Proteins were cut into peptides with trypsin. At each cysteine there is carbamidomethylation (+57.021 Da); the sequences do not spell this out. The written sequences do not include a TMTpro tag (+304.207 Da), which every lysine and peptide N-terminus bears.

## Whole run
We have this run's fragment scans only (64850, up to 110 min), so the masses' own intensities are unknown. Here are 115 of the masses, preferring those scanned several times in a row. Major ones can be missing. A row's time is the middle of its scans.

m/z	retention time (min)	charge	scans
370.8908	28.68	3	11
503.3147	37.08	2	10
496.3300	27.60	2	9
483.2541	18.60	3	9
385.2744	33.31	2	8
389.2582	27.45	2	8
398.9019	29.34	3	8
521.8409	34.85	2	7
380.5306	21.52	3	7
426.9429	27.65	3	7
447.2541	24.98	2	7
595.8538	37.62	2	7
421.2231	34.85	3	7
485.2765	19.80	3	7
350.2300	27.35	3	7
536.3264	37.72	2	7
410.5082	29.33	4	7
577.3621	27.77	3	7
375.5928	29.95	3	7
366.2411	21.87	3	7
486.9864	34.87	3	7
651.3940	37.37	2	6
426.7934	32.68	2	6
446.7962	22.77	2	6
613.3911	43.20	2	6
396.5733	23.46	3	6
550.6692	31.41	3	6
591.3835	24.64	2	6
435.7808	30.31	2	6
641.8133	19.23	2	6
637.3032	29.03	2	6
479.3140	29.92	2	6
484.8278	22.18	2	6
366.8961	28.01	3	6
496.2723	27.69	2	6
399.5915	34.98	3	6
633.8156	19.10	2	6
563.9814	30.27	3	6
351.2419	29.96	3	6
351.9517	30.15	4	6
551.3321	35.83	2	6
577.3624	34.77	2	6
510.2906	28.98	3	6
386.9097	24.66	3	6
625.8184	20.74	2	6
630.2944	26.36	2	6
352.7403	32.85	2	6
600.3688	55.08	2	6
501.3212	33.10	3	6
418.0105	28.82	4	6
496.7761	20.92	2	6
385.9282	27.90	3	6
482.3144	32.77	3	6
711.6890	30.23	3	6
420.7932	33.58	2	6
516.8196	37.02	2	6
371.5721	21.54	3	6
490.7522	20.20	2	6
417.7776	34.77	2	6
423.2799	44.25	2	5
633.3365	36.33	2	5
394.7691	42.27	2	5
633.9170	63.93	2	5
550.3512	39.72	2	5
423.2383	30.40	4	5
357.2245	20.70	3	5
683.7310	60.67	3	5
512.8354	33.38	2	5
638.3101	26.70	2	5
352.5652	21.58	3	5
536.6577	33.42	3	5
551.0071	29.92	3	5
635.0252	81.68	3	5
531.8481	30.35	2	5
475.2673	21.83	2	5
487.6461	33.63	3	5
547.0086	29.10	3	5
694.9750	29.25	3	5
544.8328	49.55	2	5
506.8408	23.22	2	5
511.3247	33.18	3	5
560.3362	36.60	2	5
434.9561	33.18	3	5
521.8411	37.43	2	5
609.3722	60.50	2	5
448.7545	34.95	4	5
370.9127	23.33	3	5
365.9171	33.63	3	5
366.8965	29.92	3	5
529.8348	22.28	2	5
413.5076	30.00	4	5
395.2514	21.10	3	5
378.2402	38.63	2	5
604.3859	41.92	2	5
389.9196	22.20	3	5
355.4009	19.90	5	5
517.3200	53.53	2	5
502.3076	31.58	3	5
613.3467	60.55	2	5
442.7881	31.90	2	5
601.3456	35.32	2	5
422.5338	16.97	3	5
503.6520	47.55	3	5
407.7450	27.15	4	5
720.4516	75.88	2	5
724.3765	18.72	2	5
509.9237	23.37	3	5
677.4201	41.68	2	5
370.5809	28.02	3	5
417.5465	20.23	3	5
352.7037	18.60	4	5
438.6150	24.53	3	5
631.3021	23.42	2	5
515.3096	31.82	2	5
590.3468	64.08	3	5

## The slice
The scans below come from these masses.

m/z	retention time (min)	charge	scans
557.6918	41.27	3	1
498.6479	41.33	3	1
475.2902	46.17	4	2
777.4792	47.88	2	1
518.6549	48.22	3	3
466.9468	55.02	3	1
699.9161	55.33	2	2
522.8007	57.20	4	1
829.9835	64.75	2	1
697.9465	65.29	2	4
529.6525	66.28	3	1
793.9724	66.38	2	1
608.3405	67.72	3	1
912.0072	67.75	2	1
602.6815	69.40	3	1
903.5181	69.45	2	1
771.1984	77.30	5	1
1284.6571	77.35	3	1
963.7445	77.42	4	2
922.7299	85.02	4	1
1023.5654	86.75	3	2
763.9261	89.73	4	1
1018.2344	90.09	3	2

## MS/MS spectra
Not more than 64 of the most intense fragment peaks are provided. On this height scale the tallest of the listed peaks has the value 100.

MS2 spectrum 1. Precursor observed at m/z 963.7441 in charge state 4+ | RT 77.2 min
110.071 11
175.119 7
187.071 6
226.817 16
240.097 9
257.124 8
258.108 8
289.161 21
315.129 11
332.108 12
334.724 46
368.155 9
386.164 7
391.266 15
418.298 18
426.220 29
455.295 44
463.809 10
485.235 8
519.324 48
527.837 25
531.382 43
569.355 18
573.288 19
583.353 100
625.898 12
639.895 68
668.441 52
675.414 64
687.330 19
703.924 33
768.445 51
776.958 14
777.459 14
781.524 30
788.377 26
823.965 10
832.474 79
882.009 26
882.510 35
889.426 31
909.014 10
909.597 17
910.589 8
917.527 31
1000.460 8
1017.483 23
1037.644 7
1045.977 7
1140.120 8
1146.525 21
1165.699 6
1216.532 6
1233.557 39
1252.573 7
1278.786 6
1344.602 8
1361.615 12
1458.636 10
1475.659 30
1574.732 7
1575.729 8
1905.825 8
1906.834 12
Rank 1: ILHIQQQLAGEQVALSDEVNQSEQTTNFHNR [high]
Fragment ions: imm. H (110.071) | y1 (175.119) | internal GE (187.071) | internal EQ-H2O (240.097) | internal QQ (257.124) | internal EQ (258.108) | y2 (289.161) | internal GEQ (315.129) | internal SDE (332.108) | b3²⁺ (334.724) | internal AGEQ (386.164) | b4²⁺ (391.266) | b1 (418.298) | y3 (426.220) | b5²⁺ (455.295) | b6²⁺ (519.324) | b2 (531.382) | y4 (573.288) | b7²⁺ (583.353) | b8²⁺ (639.895) | b3 (668.441) | b9²⁺ (675.414) | y5 (687.330) | b10²⁺ (703.924) | b11²⁺ (768.445) | b4 (781.524) | y6 (788.377) | b12-NH3²⁺ (823.965) | b12²⁺ (832.474) | b13²⁺ (882.009) | b13²⁺ 13C (882.510) | y7 (889.426) | b14-NH3²⁺ (909.014) | b14²⁺ (917.527) | y8-NH3 (1000.460) | y8 (1017.483) | b6 (1037.644) | y9 (1146.525) | b7 (1165.699) | y10-NH3 (1216.532) | y10 (1233.557) | b8 (1278.786) | y11-NH3 (1344.602) | y11 (1361.615) | y12-NH3 (1458.636) | y12 (1475.659) | y13 (1574.732) | y13 13C (1575.729) | y16 (1905.825) | y16 13C (1906.834)

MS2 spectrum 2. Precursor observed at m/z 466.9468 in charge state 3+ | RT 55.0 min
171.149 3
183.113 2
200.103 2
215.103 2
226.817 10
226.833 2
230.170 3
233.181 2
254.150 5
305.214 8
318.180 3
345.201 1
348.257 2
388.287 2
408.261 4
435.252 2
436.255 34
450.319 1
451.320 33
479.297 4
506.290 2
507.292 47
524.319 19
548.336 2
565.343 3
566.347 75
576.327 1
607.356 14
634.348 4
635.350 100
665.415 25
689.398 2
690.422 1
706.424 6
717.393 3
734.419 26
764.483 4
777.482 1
Rank 1: MAQVVDK [high]
Fragment ions: internal AQ (200.103) | internal VD (215.103) | whole tag (305.214) | a1 (408.261) | b1 (436.255) | y1 (451.320) | a2 (479.297) | b2 (507.292) | y2-H2O (548.336) | y2 (566.347) | a3 (607.356) | b3 (635.350) | y3 (665.415) | a4 (706.424) | b4-NH3 (717.393) | b4 (734.419) | y4 (764.483)

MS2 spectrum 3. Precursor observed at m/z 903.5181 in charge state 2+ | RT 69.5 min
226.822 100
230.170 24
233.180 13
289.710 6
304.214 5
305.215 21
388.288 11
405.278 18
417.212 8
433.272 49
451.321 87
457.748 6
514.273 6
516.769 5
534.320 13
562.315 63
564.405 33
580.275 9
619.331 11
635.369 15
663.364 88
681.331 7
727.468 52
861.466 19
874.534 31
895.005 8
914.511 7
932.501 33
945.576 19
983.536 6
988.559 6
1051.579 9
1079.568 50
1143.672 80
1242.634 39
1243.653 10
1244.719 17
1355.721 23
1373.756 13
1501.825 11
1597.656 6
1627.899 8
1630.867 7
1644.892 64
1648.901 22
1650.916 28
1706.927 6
Rank 1: QETPTAFYIK [high]
Fragment ions: whole tag (305.215) | a1 (405.278) | internal PTAF (417.212) | b1 (433.272) | y1 (451.321) | a2 (534.320) | b2 (562.315) | y2 (564.405) | internal PTAFY (580.275) | a3 (635.369) | b3 (663.364) | y3 (727.468) | b5 (861.466) | y4 (874.534) | precursor-NH3²⁺ (895.005) | b6 (932.501) | y5 (945.576) | a7 (1051.579) | b7 (1079.568) | y7 (1143.672) | b8 (1242.634) | y8 (1244.719) | b9 (1355.721) | y9 (1373.756)

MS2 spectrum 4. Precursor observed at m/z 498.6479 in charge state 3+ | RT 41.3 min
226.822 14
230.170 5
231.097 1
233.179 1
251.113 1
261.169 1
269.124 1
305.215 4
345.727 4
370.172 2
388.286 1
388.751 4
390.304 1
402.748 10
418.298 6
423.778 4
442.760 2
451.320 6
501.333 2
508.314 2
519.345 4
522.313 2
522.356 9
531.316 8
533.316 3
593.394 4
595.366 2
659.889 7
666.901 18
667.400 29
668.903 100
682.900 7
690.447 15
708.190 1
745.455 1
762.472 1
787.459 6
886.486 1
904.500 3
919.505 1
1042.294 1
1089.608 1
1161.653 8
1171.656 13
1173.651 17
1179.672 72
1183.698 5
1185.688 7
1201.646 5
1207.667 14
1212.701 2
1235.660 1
Rank 1: LTERPAAK [high]
Fragment ions: whole tag (305.215) | y4²⁺ (345.727) | a1 (390.304) | b4²⁺ (402.748) | b1 (418.298) | y5²⁺ (423.778) | b5-NH3²⁺ (442.760) | y1 (451.320) | b2-H2O (501.333) | b2 (519.345) | b7²⁺ (522.313) | y2 (522.356) | y3 (593.394) | y4 (690.447) | b4-NH3 (787.459)

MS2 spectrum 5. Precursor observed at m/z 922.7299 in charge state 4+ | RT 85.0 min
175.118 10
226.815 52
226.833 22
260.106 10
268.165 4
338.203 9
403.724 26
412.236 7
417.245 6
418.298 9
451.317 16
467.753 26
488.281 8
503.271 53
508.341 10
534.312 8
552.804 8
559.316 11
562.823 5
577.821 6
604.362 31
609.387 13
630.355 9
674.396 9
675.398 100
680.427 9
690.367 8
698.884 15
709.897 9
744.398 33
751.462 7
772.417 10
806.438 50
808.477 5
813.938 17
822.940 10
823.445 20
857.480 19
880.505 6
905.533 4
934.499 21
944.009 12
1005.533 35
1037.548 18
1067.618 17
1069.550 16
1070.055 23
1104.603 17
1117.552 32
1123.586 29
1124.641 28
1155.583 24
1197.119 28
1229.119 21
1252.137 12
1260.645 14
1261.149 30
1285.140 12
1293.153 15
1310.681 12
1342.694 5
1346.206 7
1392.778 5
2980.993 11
Rank 1: LGEAMQAVQFGNPAERNDIAM[Oxidation]GPLINAAALER [high]
Fragment ions: y1 (175.118) | internal MQ (260.106) | internal GPL (268.165) | y3 (417.245) | b1 (418.298) | y4 (488.281) | y10²⁺ (534.312) | y5 (559.316) | y11²⁺ (562.823) | b3 (604.362) | y6 (630.355) | b4 (675.398) | y7 (744.398) | b5 (806.438) | y8 (857.480) | b6 (934.499) | b7 (1005.533) | y20-CH4SO²⁺ (1037.548) | y10 (1067.618) | y20²⁺ (1069.550) | y20²⁺ 13C (1070.055) | b8 (1104.603) | y11 (1124.641)

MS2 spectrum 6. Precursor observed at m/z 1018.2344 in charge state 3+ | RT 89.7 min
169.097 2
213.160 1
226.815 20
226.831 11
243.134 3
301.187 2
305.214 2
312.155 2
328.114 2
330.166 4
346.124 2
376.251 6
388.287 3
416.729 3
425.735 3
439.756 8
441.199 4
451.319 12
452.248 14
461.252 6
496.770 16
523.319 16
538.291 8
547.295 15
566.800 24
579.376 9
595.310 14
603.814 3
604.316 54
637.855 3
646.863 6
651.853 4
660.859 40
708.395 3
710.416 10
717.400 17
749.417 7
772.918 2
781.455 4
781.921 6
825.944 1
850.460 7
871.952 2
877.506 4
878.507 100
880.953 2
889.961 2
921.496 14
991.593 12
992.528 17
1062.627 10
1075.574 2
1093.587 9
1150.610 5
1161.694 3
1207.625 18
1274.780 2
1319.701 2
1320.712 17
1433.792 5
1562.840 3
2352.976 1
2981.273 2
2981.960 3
Rank 1: AFPETAATGGIIESELVAIPAMQK [high]
Fragment ions: internal PA (169.097) | internal LV (213.160) | internal IE (243.134) | whole tag (305.214) | internal IES-H2O (312.155) | internal ESE-H2O (328.114) | internal IES (330.166) | internal ESE (346.124) | b1 (376.251) | y5²⁺ (439.756) | y1 (451.319) | b2 (523.319) | y2 (579.376) | y3 (710.416) | b4 (749.417) | y4 (781.455) | b5 (850.460) | y5 (878.507) | b6 (921.496) | y6 (991.593) | b7 (992.528) | y7 (1062.627) | b8-H2O (1075.574) | b8 (1093.587) | b9 (1150.610) | y8 (1161.694) | b10 (1207.625) | y9 (1274.780) | b11 (1320.712) | b12 (1433.792) | b13 (1562.840)

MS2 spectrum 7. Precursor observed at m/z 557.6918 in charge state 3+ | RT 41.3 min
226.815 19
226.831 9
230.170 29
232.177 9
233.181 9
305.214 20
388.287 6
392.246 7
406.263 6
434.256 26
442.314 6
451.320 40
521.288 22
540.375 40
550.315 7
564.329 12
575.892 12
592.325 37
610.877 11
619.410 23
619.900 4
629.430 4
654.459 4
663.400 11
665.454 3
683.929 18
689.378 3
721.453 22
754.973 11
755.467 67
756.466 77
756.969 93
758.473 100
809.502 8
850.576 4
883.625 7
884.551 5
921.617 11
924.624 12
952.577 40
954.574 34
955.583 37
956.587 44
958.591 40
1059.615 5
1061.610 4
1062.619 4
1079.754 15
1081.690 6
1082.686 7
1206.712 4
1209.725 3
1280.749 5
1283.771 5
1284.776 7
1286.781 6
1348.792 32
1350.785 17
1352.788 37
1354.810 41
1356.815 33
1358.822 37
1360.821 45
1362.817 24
Rank 1: ESAPVKK [high]
Fragment ions: whole tag (305.214) | a1 (406.263) | b1 (434.256) | y2²⁺ (442.314) | y1 (451.320) | b2 (521.288) | y4²⁺ (540.375) | a3 (564.329) | y5²⁺ (575.892) | b3 (592.325) | b6²⁺ (610.877) | y6²⁺ (619.410) | b4 (689.378) | y2 (883.625)

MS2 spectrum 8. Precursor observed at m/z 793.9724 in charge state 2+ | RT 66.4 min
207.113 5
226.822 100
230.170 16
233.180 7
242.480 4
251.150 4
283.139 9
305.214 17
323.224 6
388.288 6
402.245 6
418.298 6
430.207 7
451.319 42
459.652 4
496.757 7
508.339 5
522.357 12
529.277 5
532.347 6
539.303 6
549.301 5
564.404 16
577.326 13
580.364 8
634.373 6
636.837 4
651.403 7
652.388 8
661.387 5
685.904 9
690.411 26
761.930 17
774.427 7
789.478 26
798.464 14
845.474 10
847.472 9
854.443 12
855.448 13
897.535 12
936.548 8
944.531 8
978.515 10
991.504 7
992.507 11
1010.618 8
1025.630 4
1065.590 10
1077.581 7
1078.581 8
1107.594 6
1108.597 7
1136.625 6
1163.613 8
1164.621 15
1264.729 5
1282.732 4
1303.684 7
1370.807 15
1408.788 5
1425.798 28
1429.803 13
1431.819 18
Rank 1: SNALVFEAK [high]
Fragment ions: whole tag (305.214) | y1 (451.319) | y2 (522.357) | b3 (577.326) | y3-NH3 (634.373) | y3 (651.403) | b4 (690.411) | b5 (789.478) | y4 (798.464) | y5 (897.535) | b6 (936.548) | y6 (1010.618) | b7 (1065.590) | b8 (1136.625)

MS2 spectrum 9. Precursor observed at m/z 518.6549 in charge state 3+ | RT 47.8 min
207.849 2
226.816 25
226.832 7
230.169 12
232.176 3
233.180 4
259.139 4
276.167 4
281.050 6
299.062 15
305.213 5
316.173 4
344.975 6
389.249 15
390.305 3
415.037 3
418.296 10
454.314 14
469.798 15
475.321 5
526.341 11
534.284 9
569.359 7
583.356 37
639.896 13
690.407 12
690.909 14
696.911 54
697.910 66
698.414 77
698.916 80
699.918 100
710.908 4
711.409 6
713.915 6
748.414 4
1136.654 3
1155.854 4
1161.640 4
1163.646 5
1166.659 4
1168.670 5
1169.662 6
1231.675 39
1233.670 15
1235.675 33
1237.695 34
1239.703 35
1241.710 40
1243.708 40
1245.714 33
Rank 1: LGKEEITR [fairly high]
Fragment ions: y2-NH3 (259.139) | y2 (276.167) | whole tag (305.213) | y3 (389.249) | a1 (390.305) | b1 (418.296) | b3²⁺ (454.314) | b2 (475.321) | b5²⁺ (583.356) | b6²⁺ (639.896) | y7 (1136.654)

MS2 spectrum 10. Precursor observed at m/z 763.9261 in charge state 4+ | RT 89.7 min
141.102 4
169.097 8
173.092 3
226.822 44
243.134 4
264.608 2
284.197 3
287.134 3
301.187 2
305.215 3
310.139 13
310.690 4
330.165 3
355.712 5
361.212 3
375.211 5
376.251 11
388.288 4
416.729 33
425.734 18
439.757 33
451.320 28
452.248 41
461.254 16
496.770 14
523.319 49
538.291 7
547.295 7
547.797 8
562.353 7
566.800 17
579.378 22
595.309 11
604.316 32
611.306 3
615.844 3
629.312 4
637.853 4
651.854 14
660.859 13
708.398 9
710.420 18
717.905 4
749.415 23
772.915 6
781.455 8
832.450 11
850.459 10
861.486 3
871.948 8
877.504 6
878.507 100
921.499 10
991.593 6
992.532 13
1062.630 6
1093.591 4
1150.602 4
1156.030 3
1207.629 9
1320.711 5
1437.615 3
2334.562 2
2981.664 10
The same neutral mass as scan 6, in a different charge state and at about the same time. Recurring here: scan 6's y1, y2, y3, y4, y5, y5²⁺, y6 and y7.
Rank 1: AFPETAATGGIIESELVAIPAMQK [high]
Fragment ions: internal PA-CO (141.102) | internal PA (169.097) | internal TA (173.092) | internal IE (243.134) | internal GII (284.197) | internal ATGG (287.134) | whole tag (305.215) | internal IES (330.165) | y3²⁺ (355.712) | b1 (376.251) | y5²⁺ (439.757) | y1 (451.320) | b2 (523.319) | y2-NH3 (562.353) | y2 (579.378) | y3 (710.420) | b4 (749.415) | y4 (781.455) | b5-H2O (832.450) | b5 (850.459) | y5-NH3 (861.486) | y5 (878.507) | b6 (921.499) | y6 (991.593) | b7 (992.532) | y7 (1062.630) | b8 (1093.591) | b9 (1150.602) | b10 (1207.629) | b11 (1320.711)

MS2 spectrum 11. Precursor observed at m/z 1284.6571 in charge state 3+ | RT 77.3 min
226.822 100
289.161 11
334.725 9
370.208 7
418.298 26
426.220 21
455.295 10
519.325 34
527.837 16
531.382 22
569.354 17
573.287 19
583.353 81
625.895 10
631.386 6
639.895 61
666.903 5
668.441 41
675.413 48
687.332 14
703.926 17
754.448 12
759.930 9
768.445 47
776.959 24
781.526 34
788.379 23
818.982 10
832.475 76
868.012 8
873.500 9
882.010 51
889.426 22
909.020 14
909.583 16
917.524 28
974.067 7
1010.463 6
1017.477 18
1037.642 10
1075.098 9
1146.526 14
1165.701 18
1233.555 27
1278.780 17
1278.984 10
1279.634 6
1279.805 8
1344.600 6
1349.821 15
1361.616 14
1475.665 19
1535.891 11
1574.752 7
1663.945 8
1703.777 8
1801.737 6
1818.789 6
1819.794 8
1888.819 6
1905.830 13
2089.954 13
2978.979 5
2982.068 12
The same neutral mass as scan 1, at another charge and at about the same time. The peaks in common include that scan's y6, y7, y8, y9, y10, y11, y12 and y16.
Rank 1: ILHIQQQLAGEQVALSDEVNQSEQTTNFHNR [high]
Fragment ions: y2 (289.161) | b3²⁺ (334.725) | internal IQQ (370.208) | b1 (418.298) | y3 (426.220) | b5²⁺ (455.295) | b6²⁺ (519.325) | b2 (531.382) | y4 (573.287) | b7²⁺ (583.353) | b8-NH3²⁺ (631.386) | b8²⁺ (639.895) | b9-NH3²⁺ (666.903) | b3 (668.441) | b9²⁺ (675.413) | y5 (687.332) | b10²⁺ (703.926) | b11-NH3²⁺ (759.930) | b11²⁺ (768.445) | b4 (781.526) | y6 (788.379) | b12²⁺ (832.475) | b13-NH3²⁺ (873.500) | b13²⁺ (882.010) | y7 (889.426) | b14-NH3²⁺ (909.020) | b5 (909.583) | b14²⁺ (917.524) | b15²⁺ (974.067) | y8 (1017.477) | b6 (1037.642) | b17²⁺ (1075.098) | y9 (1146.526) | b7 (1165.701) | y10 (1233.555) | b8 (1278.780) | precursor-NH3³⁺ (1278.984) | y11-NH3 (1344.600) | b9 (1349.821) | y11 (1361.616) | y12 (1475.665) | b11 (1535.891) | b12 (1663.945) | y14 (1703.777) | y15 (1818.789) | y15 13C (1819.794) | y16-NH3 (1888.819) | y16 (1905.830) | y18 (2089.954)

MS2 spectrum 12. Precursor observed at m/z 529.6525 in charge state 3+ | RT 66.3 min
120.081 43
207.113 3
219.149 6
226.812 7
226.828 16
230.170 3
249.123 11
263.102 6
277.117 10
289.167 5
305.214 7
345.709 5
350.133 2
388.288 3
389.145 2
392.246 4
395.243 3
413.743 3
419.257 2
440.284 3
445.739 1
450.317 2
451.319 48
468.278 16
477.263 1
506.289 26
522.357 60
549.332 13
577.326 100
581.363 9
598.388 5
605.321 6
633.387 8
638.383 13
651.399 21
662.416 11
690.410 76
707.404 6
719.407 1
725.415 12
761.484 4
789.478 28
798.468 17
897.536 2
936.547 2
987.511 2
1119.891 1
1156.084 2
Same neutral mass as scan 8, in a different charge state and at about the same time. The peaks in common include scan 8's b4, b5, b6, y1, y2, y3, y4 and y5.
Rank 1: SNALVFEAK [high]
Fragment ions: imm. F (120.081) | internal FE-CO (249.123) | internal FE (277.117) | whole tag (305.214) | b1 (392.246) | y1 (451.319) | b2 (506.289) | y2 (522.357) | a3 (549.332) | b3 (577.326) | y3-H2O (633.387) | y3 (651.399) | a4 (662.416) | b4 (690.410) | a5 (761.484) | b5 (789.478) | y4 (798.468) | y5 (897.536) | b6 (936.547)

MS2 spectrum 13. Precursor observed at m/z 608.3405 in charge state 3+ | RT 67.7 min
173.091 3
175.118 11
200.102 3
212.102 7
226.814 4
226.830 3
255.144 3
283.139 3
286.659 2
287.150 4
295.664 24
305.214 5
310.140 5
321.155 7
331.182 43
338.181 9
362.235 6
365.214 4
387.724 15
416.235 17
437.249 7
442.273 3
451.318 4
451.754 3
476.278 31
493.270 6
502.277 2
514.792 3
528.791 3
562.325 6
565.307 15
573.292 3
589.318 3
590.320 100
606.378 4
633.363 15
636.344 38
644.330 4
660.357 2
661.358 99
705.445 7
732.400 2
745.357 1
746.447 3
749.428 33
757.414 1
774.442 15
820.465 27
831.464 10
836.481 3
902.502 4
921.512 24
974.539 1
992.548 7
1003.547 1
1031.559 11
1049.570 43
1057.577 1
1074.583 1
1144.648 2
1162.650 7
Rank 1: GNNALGATALAQVYR [high]
Fragment ions: internal AT (173.091) | y1 (175.118) | internal AQ (200.102) | whole tag (305.214) | y2-NH3 (321.155) | y2 (338.181) | b1 (362.235) | y3 (437.249) | b2 (476.278) | a3 (562.325) | y4 (565.307) | b3-NH3 (573.292) | b3 (590.320) | a4 (633.363) | y5 (636.344) | b4-NH3 (644.330) | b4 (661.358) | y6-NH3 (732.400) | a5 (746.447) | y6 (749.428) | b5-NH3 (757.414) | b5 (774.442) | y7 (820.465) | b6 (831.464) | b7 (902.502) | y8 (921.512) | y9-H2O (974.539) | y9 (992.548) | b8 (1003.547) | y10-H2O (1031.559) | y10 (1049.570) | b9 (1074.583) | y11-H2O (1144.648) | y11 (1162.650)

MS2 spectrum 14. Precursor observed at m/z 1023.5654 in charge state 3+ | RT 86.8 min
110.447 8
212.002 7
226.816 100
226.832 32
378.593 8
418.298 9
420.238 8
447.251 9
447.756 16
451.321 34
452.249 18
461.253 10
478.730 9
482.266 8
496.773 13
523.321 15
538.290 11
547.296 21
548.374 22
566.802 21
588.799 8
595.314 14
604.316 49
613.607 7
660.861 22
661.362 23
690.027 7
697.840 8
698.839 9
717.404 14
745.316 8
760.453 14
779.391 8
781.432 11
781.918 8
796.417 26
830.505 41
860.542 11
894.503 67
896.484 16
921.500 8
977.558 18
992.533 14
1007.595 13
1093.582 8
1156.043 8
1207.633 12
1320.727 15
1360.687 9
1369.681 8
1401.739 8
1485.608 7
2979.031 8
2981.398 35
Compared with scan 6, the neutral mass is about 15.99 Da heavier. Recurring here: that scan's b2, b6, b7, b8, b10, b11 and y1. Moved by the same mass, divided by the ion's charge: that scan's y5 to 894.503, y5²⁺ to 447.756, y6 to 1007.595.
Rank 1: AFPETAATGGIIESELVAIPAM[Oxidation]QK [fairly high]
Fragment ions: y5²⁺ (447.756) | y1 (451.321) | b2 (523.321) | y5-CH4SO (830.505) | y5 (894.503) | b6 (921.500) | b7 (992.533) | y6 (1007.595) | b8 (1093.582) | b10 (1207.633) | b11 (1320.727)

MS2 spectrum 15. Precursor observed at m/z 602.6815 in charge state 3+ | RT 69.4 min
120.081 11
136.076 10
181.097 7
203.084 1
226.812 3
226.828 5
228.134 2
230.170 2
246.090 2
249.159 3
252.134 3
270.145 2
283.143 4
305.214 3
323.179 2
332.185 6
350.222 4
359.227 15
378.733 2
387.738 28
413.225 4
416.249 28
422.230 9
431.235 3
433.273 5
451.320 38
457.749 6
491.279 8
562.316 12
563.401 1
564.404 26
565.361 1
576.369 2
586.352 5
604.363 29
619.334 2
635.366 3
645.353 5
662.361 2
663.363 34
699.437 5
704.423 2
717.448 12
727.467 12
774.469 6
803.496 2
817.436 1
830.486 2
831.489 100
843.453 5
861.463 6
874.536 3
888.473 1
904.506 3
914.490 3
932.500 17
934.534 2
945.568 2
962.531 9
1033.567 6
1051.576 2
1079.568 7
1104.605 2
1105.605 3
The same neutral mass as scan 3, in a different charge state and at about the same time. The peaks in common include that scan's b5, b6, b7, y1, y2, y3, y4 and y5.
Rank 1: QETPTAFYIK [high]
Fragment ions: imm. F (120.081) | imm. Y (136.076) | internal PTA-H2O (252.134) | internal PTA (270.145) | whole tag (305.214) | b1 (433.273) | y1 (451.320) | b2 (562.316) | y2 (564.404) | a3 (635.366) | b3-H2O (645.353) | b3 (663.363) | y3 (727.467) | b5-H2O (843.453) | b5 (861.463) | y4 (874.536) | a6 (904.506) | b6-H2O (914.490) | b6 (932.500) | y5 (945.568) | a7 (1051.576) | b7 (1079.568)

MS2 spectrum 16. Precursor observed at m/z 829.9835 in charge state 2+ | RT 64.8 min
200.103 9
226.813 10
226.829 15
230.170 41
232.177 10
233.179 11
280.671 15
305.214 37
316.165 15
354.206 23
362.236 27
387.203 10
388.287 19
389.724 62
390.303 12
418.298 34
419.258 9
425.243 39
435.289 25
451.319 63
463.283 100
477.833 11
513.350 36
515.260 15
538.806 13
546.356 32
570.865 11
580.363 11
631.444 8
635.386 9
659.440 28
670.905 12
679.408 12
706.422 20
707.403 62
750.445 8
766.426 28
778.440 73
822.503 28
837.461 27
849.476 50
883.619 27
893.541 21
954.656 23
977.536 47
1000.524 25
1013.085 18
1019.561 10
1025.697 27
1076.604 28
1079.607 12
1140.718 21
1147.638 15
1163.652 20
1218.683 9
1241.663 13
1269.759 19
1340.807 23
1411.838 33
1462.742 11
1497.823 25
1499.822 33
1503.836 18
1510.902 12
Rank 1: LQLYAGEEK [high]
Fragment ions: whole tag (305.214) | a1 (390.303) | b1 (418.298) | y1 (451.319) | b2 (546.356) | y2 (580.363) | a3 (631.444) | b3 (659.440) | y4 (766.426) | b4 (822.503) | y5 (837.461) | b5 (893.541) | y6 (1000.524) | b7 (1079.607) | y8 (1241.663)
Likely interfering peptide: GTPFAAQVAAEDAAKK (3+, m/z 829.82): b2 (463.283) | b4 (707.403) | b5 (778.440) | b6 (849.476) | y2 (883.619) | y3 (954.656) | b7 (977.536) | y4 (1025.697) | b8 (1076.604) | y5 (1140.718) | b9 (1147.638) | b10 (1218.683) | y6 (1269.759) | y7 (1340.807) | y8 (1411.838) | b12 (1462.742) | y9 (1510.902)

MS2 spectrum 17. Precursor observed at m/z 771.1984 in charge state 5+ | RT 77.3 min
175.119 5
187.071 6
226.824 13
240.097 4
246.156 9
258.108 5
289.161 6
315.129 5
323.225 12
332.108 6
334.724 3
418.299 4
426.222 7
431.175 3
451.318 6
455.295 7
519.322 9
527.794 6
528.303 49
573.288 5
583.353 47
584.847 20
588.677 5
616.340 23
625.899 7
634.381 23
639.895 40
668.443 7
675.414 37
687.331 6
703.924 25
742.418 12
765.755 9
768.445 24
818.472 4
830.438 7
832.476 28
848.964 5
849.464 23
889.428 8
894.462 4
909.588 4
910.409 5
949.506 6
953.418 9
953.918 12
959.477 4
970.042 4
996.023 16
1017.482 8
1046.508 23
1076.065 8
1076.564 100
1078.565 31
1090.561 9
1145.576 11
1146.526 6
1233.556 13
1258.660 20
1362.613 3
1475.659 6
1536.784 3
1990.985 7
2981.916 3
The same neutral mass as scan 11, in a different charge state and at about the same time. Shared peaks include that scan's y3, y4, y5, y7, y8, y9, y10 and y12.
Rank 1: ILHIQQQLAGEQVALSDEVNQSEQTTNFHNR [high]
Fragment ions: y1 (175.119) | internal AGE-H2O (240.097) | internal AGE (258.108) | y2 (289.161) | internal GEQ (315.129) | internal SDE (332.108) | b3²⁺ (334.724) | b1 (418.299) | y3 (426.222) | internal SDEV (431.175) | b5²⁺ (455.295) | b6²⁺ (519.322) | y4 (573.288) | b7²⁺ (583.353) | b8²⁺ (639.895) | b3 (668.443) | b9²⁺ (675.414) | y5 (687.331) | b10²⁺ (703.924) | b11²⁺ (768.445) | b12²⁺ (832.476) | y7 (889.428) | b5 (909.588) | y16²⁺ (953.418) | y16²⁺ 13C (953.918) | y8 (1017.482) | y9 (1146.526) | y10 (1233.556) | y12 (1475.659)

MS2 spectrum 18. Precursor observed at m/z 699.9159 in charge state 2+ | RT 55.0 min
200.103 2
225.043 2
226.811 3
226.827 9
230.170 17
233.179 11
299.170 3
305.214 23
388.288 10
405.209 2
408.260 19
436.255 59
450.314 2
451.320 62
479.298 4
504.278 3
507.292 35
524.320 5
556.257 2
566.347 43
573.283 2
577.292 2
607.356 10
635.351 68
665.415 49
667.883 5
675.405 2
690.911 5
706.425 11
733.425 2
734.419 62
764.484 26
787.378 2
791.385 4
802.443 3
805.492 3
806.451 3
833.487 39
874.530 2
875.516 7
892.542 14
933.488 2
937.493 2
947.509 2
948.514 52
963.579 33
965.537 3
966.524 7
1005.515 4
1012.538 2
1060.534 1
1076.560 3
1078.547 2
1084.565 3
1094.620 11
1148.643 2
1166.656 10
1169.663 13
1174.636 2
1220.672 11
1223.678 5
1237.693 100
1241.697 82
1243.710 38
Same neutral mass as scan 2, at another charge and at about the same time. Recurring here: that scan's b1, b2, b3, b4, y1, y2, y3 and y4.
Rank 1: MAQVVDK [high]
Fragment ions: internal AQ (200.103) | internal AQV (299.170) | whole tag (305.214) | a1 (408.260) | b1 (436.255) | y1 (451.320) | a2 (479.298) | b2 (507.292) | y2 (566.347) | a3 (607.356) | b3 (635.351) | y3 (665.415) | precursor-H2O²⁺ (690.911) | a4 (706.425) | b4 (734.419) | y4 (764.484) | a5 (805.492) | b5 (833.487) | y5-H2O (874.530) | y5-NH3 (875.516) | y5 (892.542) | b6 (948.514) | y6 (963.579)

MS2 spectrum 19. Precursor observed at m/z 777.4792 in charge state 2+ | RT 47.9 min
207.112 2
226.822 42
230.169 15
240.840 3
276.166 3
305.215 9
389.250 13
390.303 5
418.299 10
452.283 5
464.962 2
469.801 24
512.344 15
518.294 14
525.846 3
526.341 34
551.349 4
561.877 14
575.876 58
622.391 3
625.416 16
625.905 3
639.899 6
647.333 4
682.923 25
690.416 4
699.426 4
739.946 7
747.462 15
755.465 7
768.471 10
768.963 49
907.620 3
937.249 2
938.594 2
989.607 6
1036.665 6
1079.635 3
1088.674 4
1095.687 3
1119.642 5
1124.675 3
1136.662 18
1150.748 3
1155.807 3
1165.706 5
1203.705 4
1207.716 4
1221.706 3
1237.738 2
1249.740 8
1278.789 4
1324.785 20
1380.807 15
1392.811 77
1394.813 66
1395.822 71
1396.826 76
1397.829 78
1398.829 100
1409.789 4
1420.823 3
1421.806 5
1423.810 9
The same neutral mass as scan 9, at another charge and at about the same time. Shared peaks include that scan's b1, b6²⁺, y2, y3 and y7.
Rank 1: LGKEEITR [high]
Fragment ions: y2 (276.166) | whole tag (305.215) | y3 (389.250) | a1 (390.303) | b1 (418.299) | y4 (518.294) | b6²⁺ (639.899) | y5 (647.333) | b7²⁺ (690.416) | precursor-H2O²⁺ (768.471) | precursor-NH3²⁺ (768.963) | b3 (907.620) | b4 (1036.665) | y6 (1079.635) | y7-NH3 (1119.642) | y7 (1136.662) | b5 (1165.706) | b6 (1278.789)

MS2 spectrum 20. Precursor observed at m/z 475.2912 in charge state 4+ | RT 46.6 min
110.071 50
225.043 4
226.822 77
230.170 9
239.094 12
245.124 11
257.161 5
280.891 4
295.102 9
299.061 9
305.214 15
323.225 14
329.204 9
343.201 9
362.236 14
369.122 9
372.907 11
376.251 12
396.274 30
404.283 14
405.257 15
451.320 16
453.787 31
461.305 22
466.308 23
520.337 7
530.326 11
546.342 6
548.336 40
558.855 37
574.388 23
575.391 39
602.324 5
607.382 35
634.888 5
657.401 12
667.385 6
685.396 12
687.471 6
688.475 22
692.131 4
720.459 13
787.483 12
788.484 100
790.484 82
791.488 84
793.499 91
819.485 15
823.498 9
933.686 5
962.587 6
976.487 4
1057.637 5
Rank 1: GVSHPPIN[Deamidated]ALKR [high]
Fragment ions: imm. H (110.071) | whole tag (305.214) | b4²⁺ (343.201) | b1 (362.236) | y7³⁺ (372.907) | y4²⁺ (396.274) | y8³⁺ (405.257) | y5²⁺ (453.787) | b2 (461.305) | a3 (520.337) | b3-H2O (530.326) | b3 (548.336) | y7²⁺ (558.855) | y8²⁺ (607.382) | a4 (657.401) | b4-H2O (667.385) | b4 (685.396)

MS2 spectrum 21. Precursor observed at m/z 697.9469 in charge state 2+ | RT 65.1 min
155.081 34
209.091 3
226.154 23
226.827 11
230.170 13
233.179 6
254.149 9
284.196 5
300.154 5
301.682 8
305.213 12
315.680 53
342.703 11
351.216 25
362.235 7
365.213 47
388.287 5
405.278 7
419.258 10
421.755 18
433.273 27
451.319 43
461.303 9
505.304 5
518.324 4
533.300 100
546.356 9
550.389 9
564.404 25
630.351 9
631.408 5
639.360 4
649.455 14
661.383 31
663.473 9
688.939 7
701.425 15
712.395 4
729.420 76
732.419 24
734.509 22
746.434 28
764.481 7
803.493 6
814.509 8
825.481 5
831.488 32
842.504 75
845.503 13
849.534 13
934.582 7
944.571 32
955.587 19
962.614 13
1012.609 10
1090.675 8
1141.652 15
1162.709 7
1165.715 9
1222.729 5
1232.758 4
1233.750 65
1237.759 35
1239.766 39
Rank 1: GVGLDVVK [fairly high]
Fragment ions: whole tag (305.213) | b1 (362.235) | y1 (451.319) | b2 (461.303) | b3 (518.324) | y2 (550.389) | b4 (631.408) | y3 (649.455) | precursor-H2O²⁺ (688.939) | b5 (746.434) | y4 (764.481) | b6 (845.503) | y6 (934.582) | b7 (944.571)
Likely interfering peptide: QIDAVLK (2+, m/z 697.95): b2 (546.356) | y2 (564.404) | b3 (661.383) | y3 (663.473) | b4 (732.419) | y4 (734.509) | b5 (831.488) | y5 (849.534) | y6 (962.614)

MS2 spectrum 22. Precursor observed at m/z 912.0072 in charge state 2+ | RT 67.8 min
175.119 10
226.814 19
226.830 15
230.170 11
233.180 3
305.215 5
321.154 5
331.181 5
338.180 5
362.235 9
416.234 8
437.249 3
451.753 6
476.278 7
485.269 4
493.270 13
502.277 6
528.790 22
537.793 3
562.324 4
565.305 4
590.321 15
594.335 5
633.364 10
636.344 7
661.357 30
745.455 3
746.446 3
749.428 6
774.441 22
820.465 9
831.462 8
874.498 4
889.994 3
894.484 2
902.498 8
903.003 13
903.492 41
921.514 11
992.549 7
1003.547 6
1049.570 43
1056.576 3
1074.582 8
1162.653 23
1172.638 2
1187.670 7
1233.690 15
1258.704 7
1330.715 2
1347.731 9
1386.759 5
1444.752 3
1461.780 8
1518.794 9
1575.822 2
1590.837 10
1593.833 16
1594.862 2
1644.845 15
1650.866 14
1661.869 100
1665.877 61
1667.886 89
Same neutral mass as scan 13, at another charge and at about the same time. Recurring here: scan 13's y4, y5, y6, y7, y8, y9, y10 and y11.
Rank 1: GNNALGATALAQVYR [high]
Fragment ions: y1 (175.119) | whole tag (305.215) | y2-NH3 (321.154) | y2 (338.180) | b1 (362.235) | y3 (437.249) | b2 (476.278) | a3 (562.324) | y4 (565.305) | b3 (590.321) | a4 (633.364) | y5 (636.344) | b4 (661.357) | a5 (746.446) | y6 (749.428) | b5 (774.441) | y7 (820.465) | b6 (831.462) | a7 (874.498) | b7 (902.498) | precursor-H2O²⁺ (903.003) | precursor-NH3²⁺ (903.492) | y8 (921.514) | y9 (992.549) | b8 (1003.547) | y10 (1049.570) | b9-H2O (1056.576) | b9 (1074.582) | y11 (1162.653) | b10 (1187.670) | y12 (1233.690) | b11 (1258.704) | y13-NH3 (1330.715) | y13 (1347.731) | b12 (1386.759) | y14-NH3 (1444.752) | y14 (1461.780)

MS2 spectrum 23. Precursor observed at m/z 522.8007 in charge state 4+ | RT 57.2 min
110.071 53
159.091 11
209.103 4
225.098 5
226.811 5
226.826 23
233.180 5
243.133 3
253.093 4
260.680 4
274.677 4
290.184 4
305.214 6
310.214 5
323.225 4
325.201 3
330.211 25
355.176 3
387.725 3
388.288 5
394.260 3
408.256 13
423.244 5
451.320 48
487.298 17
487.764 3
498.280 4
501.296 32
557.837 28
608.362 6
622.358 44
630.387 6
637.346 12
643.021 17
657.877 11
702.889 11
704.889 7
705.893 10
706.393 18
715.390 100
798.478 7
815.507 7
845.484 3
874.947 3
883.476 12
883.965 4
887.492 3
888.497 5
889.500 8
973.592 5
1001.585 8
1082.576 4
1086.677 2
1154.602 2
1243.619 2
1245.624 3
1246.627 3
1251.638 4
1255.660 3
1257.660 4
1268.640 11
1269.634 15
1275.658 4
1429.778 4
Rank 1: RSVPAWLEADHAK [high]
Fragment ions: imm. H (110.071) | imm. W (159.091) | internal HA (209.103) | internal DH-CO (225.098) | internal LE (243.133) | internal DH (253.093) | b2²⁺ (274.677) | whole tag (305.214) | y3²⁺ (330.211) | internal PAW (355.176) | y4²⁺ (387.725) | b5²⁺ (408.256) | y5²⁺ (423.244) | y1 (451.320) | y6²⁺ (487.764) | b6²⁺ (501.296) | b7²⁺ (557.837) | b8²⁺ (622.358) | b3-NH3 (630.387) | y8²⁺ (637.346) | b9²⁺ (657.877) | b10²⁺ (715.390) | b5-NH3 (798.478) | b5 (815.507) | y5 (845.484) | a6 (973.592) | b6 (1001.585) | b10 (1429.778)

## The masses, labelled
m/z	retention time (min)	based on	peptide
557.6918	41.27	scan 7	ESAPVKK
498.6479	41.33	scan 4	LTERPAAK
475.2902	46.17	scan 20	GVSHPPIN[Deamidated]ALKR
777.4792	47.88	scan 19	LGKEEITR
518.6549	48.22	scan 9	LGKEEITR
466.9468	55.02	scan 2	MAQVVDK
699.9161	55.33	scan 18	MAQVVDK
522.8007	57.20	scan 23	RSVPAWLEADHAK
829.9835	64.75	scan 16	LQLYAGEEK
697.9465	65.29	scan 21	GVGLDVVK
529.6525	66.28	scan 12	SNALVFEAK
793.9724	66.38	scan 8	SNALVFEAK
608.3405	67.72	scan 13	GNNALGATALAQVYR
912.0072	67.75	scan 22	GNNALGATALAQVYR
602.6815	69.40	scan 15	QETPTAFYIK
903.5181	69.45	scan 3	QETPTAFYIK
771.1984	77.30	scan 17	ILHIQQQLAGEQVALSDEVNQSEQTTNFHNR
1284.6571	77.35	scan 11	ILHIQQQLAGEQVALSDEVNQSEQTTNFHNR
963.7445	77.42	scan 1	ILHIQQQLAGEQVALSDEVNQSEQTTNFHNR
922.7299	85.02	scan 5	LGEAMQAVQFGNPAERNDIAM[Oxidation]GPLINAAALER
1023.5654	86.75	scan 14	AFPETAATGGIIESELVAIPAM[Oxidation]QK
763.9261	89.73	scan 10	AFPETAATGGIIESELVAIPAMQK
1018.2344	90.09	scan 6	AFPETAATGGIIESELVAIPAMQK